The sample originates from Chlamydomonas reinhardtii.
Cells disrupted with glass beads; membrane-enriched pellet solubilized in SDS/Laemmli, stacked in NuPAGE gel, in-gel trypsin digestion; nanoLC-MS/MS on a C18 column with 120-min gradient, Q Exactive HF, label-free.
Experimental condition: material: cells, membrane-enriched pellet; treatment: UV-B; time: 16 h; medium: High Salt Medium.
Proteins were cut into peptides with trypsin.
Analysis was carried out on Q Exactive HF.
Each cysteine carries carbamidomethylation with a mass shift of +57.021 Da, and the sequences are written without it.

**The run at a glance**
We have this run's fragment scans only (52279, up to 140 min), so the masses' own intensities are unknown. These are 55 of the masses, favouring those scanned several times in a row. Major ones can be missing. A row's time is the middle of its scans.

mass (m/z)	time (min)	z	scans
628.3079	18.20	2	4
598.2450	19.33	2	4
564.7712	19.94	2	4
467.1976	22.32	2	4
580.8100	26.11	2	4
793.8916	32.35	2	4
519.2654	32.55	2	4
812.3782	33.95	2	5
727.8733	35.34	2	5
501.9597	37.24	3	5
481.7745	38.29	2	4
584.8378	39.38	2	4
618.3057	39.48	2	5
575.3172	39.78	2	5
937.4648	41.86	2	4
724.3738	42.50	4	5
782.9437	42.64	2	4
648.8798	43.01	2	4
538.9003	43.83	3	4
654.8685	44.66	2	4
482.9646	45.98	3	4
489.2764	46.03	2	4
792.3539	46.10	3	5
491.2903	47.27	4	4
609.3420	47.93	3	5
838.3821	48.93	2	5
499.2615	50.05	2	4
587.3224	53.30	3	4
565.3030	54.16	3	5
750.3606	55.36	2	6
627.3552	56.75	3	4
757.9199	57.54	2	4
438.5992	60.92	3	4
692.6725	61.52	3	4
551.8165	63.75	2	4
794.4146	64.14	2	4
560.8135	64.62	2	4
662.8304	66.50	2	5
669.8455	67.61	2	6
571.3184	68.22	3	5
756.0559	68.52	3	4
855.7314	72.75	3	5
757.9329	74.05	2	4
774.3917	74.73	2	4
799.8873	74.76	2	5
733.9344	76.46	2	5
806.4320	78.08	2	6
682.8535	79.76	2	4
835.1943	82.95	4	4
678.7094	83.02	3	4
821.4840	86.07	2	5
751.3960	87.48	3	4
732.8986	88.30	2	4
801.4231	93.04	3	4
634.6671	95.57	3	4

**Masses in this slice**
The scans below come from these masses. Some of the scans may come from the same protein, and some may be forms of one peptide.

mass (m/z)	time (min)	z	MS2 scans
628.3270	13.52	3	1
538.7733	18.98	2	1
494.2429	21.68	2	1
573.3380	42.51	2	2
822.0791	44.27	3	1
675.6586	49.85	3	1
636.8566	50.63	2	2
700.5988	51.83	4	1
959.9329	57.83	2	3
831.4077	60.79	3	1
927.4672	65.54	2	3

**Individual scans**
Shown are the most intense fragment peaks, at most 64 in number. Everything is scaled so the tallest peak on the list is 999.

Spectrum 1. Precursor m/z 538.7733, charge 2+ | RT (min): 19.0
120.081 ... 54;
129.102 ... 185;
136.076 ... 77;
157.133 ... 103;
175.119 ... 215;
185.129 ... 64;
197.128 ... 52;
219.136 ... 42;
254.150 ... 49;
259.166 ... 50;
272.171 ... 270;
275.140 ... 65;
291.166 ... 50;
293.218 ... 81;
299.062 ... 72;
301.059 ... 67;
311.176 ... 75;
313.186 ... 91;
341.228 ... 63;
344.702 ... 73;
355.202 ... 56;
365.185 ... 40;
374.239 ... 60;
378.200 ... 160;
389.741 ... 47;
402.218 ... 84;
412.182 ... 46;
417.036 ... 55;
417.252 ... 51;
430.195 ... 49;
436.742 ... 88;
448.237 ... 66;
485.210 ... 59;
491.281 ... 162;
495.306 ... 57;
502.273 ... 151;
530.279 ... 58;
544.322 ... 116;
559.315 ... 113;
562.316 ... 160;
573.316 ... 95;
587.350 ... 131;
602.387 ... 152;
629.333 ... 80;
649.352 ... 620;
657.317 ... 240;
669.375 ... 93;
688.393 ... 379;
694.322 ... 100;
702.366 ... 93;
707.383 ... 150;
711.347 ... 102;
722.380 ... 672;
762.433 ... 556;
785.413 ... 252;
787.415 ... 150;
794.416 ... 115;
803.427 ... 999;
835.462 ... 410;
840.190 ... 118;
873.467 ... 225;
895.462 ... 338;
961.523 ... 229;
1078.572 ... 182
Top hit: LNM[Oxidation]DGLLER
Chance of being right: 55%
Other candidates: none
Peak assignments: 175.119 (y1), 417.252 (y3), 587.350 (y5), 702.366 (y6), 785.413 (y7-CH4SO)
Likely co-fragmented peptide: LAQLSAISGSK, 2+, precursor 537.81. Ions: 185.129 (b2), 291.166 (y3), 313.186 (b3), 378.200 (y4), 491.281 (y5), 562.316 (y6), 649.352 (y7), 762.433 (y8)

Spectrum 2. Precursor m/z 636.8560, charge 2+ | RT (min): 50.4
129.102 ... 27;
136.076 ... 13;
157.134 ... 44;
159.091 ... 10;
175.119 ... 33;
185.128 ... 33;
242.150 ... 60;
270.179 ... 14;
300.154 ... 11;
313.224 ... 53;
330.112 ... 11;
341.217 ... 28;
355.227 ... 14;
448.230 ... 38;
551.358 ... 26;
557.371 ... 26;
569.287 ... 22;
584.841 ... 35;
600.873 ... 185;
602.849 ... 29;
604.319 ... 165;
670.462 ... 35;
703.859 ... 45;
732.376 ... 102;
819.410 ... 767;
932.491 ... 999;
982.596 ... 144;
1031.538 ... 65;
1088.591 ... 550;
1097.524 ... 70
Top hit: ALGVLSQGVWSR
Chance of being right: 99%
Other candidates: none
Peak assignments: 175.119 (y1), 448.230 (y3), 604.319 (y5), 732.376 (y6), 819.410 (y7), 932.491 (y8), 1088.591 (y10), 185.128 (b2), 242.150 (b3), 341.217 (b4), 157.134 (a2), 313.224 (a4), 270.179 (internal LGV), 159.091 (immonium W)

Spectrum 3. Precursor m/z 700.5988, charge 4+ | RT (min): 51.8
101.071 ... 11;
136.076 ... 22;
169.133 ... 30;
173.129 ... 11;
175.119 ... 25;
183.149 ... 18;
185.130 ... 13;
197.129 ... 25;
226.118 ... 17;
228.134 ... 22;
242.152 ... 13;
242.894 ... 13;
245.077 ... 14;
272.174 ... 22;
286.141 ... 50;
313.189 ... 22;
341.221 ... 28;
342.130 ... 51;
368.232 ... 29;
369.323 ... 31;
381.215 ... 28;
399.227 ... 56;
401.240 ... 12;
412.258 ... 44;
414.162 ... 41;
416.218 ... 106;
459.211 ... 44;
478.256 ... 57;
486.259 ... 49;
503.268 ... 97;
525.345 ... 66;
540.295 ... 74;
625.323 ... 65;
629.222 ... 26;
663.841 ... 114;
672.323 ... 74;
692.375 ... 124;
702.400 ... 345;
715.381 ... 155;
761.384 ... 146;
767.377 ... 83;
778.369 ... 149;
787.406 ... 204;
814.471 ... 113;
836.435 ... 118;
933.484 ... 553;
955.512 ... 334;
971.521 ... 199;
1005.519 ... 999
Top hit: VLQAIQYVQSNPDEVCPAGWKPGDK
Chance of being right: 90%
Other candidates: none
Peak assignments: 416.218 (y4), 787.406 (y7), 955.512 (y9), 478.256 (y9^2+), 672.323 (y12^2+), 778.369 (y14^2+), 341.221 (b3), 412.258 (b4), 525.345 (b5), 226.118 (internal PAG), 313.189 (internal LQA), 342.130 (internal PDE), 414.162 (internal SNPD), 540.295 (internal PAGWK), 101.071 (immonium Q), 136.076 (immonium Y)

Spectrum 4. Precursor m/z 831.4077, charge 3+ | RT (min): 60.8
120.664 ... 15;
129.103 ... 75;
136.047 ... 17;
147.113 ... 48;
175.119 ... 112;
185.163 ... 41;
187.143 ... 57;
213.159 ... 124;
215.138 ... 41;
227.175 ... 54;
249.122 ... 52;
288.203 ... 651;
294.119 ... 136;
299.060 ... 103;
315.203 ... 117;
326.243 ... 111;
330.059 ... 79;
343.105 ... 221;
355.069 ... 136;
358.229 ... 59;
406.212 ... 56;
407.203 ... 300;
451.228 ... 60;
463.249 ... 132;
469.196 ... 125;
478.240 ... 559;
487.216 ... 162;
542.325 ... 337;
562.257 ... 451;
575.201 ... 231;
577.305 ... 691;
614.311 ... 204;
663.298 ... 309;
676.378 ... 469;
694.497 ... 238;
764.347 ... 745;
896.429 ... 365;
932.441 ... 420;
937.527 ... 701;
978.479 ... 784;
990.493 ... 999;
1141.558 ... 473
Top hit: [Formyl]-HQLAVVAANNGTFYTLTTGSNER
Chance of being right: 85%
Other candidates: none
Peak assignments: 175.119 (y1), 562.257 (y5), 663.298 (y6), 764.347 (y7), 978.479 (y9), 1141.558 (y10), 294.119 (b2), 407.203 (b3), 478.240 (b4), 577.305 (b5), 676.378 (b6), 187.143 (internal TL-CO), 215.138 (internal TL), 249.122 (internal TF)

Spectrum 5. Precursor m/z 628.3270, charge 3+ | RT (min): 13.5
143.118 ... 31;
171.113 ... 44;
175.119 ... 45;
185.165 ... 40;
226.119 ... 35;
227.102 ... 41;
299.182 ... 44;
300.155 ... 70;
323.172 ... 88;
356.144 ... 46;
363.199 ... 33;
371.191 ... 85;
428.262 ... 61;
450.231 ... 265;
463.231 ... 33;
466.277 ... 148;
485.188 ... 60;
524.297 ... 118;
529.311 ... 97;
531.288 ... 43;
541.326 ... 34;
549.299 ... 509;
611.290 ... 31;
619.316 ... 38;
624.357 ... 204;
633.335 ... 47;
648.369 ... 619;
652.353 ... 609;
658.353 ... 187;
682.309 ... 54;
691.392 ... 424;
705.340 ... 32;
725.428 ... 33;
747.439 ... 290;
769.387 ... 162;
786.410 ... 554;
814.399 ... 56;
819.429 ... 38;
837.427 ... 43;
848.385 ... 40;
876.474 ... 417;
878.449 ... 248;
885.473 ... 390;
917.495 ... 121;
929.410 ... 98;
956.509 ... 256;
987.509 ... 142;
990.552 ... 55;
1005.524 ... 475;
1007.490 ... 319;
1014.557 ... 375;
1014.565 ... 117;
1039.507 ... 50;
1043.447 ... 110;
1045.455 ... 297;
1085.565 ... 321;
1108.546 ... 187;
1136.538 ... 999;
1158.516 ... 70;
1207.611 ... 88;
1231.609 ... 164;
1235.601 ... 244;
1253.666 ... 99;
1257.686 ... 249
Top hit: AARPQQPEEEVVVSSTR
Chance of being right: 99%
Other candidates: none
Peak assignments: 175.119 (y1), 363.199 (y3), 450.231 (y4), 549.299 (y5), 648.369 (y6), 747.439 (y7), 876.474 (y8), 1005.524 (y9), 1231.609 (y11), 299.182 (b3), 524.297 (b5), 652.353 (b6), 878.449 (b8), 1007.490 (b9), 1136.538 (b10), 1235.601 (b11), 531.288 (y5-H2O), 987.509 (y9-H2O), 624.357 (a6), 1108.546 (a10), 1207.611 (a11), 226.119 (internal PQ), 227.102 (internal PE), 356.144 (internal PEE), 485.188 (internal PEEE)

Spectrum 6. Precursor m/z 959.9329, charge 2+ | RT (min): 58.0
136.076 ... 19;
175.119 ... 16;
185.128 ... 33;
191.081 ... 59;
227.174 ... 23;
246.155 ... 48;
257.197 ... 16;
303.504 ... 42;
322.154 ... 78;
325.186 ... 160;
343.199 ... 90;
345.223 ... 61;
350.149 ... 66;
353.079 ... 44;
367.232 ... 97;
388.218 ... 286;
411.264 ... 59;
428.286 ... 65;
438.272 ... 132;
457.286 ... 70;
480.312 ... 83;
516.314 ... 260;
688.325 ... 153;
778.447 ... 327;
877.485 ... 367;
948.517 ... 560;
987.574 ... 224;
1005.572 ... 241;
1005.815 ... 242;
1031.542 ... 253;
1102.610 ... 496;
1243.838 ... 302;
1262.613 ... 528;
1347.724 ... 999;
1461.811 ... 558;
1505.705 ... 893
Top hit: YWGDACAM[Oxidation]AGASGFLVAR
Chance of being right: 90%
Other candidates: none
Peak assignments: 175.119 (y1), 246.155 (y2), 345.223 (y3), 877.485 (y9), 948.517 (y10), 350.149 (b2), 1505.705 (y16-CH4SO), 322.154 (a2), 136.076 (immonium Y)

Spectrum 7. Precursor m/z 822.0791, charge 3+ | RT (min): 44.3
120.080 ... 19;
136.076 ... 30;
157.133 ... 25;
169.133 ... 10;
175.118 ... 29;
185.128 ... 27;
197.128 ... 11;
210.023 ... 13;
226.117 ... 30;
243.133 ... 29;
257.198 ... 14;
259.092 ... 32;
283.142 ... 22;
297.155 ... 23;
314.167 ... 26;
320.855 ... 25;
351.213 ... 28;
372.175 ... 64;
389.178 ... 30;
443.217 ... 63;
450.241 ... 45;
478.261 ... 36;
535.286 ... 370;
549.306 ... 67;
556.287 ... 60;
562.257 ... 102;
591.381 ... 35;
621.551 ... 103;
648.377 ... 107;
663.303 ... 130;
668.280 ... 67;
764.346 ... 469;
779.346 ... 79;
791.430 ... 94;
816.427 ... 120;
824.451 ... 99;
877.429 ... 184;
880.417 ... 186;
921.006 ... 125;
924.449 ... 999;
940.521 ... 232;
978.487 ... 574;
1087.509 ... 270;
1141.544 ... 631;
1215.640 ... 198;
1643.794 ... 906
Compared with scan 4, this peptide measures about 27.99 Da lighter. The peaks in common include that scan's y1, y5, y6, y7, y9 and y10. Moved by the same mass: scan 4's b5 to 549.306, b6 to 648.377.
Top hit: HQLAVVAANNGTFYTLTTGSNER
Chance of being right: 90%
Other candidates: none
Peak assignments: 175.118 (y1), 562.257 (y5), 663.303 (y6), 764.346 (y7), 877.429 (y8), 978.487 (y9), 1141.544 (y10), 450.241 (b4), 549.306 (b5), 648.377 (b6), 351.213 (a3), 120.080 (immonium F), 136.076 (immonium Y)

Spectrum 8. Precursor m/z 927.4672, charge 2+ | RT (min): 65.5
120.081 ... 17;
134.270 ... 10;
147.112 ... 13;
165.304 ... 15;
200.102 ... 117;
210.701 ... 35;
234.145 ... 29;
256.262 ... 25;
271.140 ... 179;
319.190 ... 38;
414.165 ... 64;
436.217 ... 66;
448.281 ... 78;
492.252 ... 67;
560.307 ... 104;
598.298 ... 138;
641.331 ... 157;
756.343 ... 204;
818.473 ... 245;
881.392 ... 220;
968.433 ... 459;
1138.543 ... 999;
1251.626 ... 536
Top hit: AQAVFDQEFQEITLSK
Chance of being right: 90%
Other candidates: none
Peak assignments: 147.112 (y1), 234.145 (y2), 448.281 (y4), 818.473 (y7), 200.102 (b2), 271.140 (b3), 120.081 (immonium F)

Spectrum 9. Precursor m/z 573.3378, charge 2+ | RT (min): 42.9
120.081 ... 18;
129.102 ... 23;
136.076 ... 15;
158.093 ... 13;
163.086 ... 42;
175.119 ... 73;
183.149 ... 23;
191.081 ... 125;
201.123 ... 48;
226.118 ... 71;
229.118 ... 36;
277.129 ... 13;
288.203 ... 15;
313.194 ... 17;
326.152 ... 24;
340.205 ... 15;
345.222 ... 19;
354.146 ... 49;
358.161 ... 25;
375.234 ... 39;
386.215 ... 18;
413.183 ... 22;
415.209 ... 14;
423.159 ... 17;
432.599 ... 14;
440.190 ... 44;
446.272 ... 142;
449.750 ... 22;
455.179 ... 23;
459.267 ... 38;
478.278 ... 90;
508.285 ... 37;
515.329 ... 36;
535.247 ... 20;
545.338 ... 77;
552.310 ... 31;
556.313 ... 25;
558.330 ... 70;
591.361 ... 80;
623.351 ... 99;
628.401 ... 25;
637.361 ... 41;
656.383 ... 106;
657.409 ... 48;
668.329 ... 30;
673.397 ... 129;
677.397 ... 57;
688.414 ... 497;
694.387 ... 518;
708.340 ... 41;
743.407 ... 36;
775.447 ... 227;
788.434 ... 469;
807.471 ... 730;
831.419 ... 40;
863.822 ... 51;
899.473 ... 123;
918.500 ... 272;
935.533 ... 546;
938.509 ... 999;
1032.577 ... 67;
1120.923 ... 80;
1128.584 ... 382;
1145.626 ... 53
Top hit: LPQLAATIYR
Chance of being right: 99%
Other candidates: none
Peak assignments: 175.119 (y1), 552.310 (y4), 623.351 (y5), 694.387 (y6), 807.471 (y7), 935.533 (y8), 1032.577 (y9), 158.093 (y1-NH3), 918.500 (y8-NH3), 459.267 (y8-H2O^2+), 508.285 (y9-NH3^2+), 677.397 (b7-H2O), 183.149 (a2), 136.076 (immonium Y)

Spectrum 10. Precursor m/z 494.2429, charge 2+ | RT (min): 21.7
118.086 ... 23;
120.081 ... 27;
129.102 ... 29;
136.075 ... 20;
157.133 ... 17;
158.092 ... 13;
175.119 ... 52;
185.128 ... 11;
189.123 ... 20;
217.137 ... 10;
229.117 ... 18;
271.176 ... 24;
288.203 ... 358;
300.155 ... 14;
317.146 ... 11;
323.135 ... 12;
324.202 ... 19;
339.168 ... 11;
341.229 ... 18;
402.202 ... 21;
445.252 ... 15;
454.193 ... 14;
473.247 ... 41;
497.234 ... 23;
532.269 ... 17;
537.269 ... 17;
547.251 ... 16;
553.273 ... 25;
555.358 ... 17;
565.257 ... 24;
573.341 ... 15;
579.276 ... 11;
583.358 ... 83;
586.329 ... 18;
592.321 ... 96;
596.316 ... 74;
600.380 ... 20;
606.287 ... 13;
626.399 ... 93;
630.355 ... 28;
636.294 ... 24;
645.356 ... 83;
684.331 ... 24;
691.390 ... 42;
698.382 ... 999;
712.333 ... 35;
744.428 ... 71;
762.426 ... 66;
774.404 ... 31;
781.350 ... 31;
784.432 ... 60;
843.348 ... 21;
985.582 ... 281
Top hit: GSKEYFSAV
Chance of being right: 90%
Other candidates: none
Peak assignments: 118.086 (y1), 189.123 (y2), 402.202 (b4), 565.257 (b5), 712.333 (b6), 547.251 (b5-H2O), 781.350 (b7-H2O), 537.269 (a5), 684.331 (a6), 120.081 (immonium F), 136.075 (immonium Y)
Likely co-fragmented peptide: ALRLEDLR, 2+, precursor 493.29. Ions: 175.119 (y1), 185.128 (b2), 288.203 (y2), 341.229 (b3), 532.269 (y4), 583.358 (b5), 645.356 (y5), 698.382 (b6)

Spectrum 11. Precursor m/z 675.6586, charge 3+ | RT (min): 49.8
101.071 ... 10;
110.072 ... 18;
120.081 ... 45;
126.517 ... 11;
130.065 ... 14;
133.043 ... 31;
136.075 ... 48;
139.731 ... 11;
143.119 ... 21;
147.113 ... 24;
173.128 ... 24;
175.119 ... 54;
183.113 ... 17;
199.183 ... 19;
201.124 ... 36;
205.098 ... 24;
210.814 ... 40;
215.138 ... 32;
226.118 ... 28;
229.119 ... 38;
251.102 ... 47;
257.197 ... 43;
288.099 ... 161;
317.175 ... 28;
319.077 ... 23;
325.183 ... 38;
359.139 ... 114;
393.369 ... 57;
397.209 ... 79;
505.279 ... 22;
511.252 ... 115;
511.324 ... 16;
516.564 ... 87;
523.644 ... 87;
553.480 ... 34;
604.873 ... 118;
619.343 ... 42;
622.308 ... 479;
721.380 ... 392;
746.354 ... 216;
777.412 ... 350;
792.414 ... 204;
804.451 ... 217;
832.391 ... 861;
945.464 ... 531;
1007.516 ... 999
Top hit: VHGAAWVACGALSAYNSYK
Chance of being right: 90%
Other candidates: none
Peak assignments: 147.113 (y1), 397.209 (y3), 511.252 (y4), 832.391 (y7), 945.464 (y8), 622.308 (b6), 721.380 (b7), 792.414 (b8), 173.128 (internal LS-CO), 183.113 (internal LS-H2O), 201.124 (internal LS), 251.102 (internal SY), 110.072 (immonium H), 133.043 (immonium C(cam)), 136.075 (immonium Y)

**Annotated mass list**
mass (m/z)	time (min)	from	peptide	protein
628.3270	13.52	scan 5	AARPQQPEEEVVVSSTR	Uncharacterized protein (A0A2K3D2U2)
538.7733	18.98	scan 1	LNM[Oxidation]DGLLER (uncertain)	Uncharacterized protein (A0A2K3E8F6), if the peptide is right
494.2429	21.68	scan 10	GSKEYFSAV	thioredoxin peroxidase
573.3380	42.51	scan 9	LPQLAATIYR	Citrate synthase (A8JHC9)
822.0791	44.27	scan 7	HQLAVVAANNGTFYTLTTGSNER	PsbP C-terminal domain-containing protein (A8IKE6)
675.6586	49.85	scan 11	VHGAAWVACGALSAYNSYK	Uncharacterized protein (A0A2K3DL49)
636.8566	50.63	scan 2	ALGVLSQGVWSR	Citrate synthase (A8JHC9)
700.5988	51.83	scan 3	VLQAIQYVQSNPDEVCPAGWKPGDK	thioredoxin peroxidase
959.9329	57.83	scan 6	YWGDACAM[Oxidation]AGASGFLVAR	Uncharacterized protein (A0A2K3DL49)
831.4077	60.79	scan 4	[Formyl]-HQLAVVAANNGTFYTLTTGSNER	PsbP C-terminal domain-containing protein (A8IKE6)
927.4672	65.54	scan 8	AQAVFDQEFQEITLSK	thioredoxin peroxidase

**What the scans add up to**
- Scans 2 and 9: 2 peptides of Citrate synthase (CHLRE_12g514750v5, A8JHC9). These scans cover residues 213-222 and 432-443 of its 469 residues.
- Scans 3, 8 and 10: 3 peptides of Peroxiredoxin (thioredoxin peroxidase, Q9FE86). These scans cover residues 55-70, 195-219 and 227-235 of its 235 residues.
- Scans 6 and 11: 2 peptides of Uncharacterized protein (CHLRE_07g349200v5, A0A2K3DL49). These scans cover residues 50-67 and 80-98 of its 152 residues.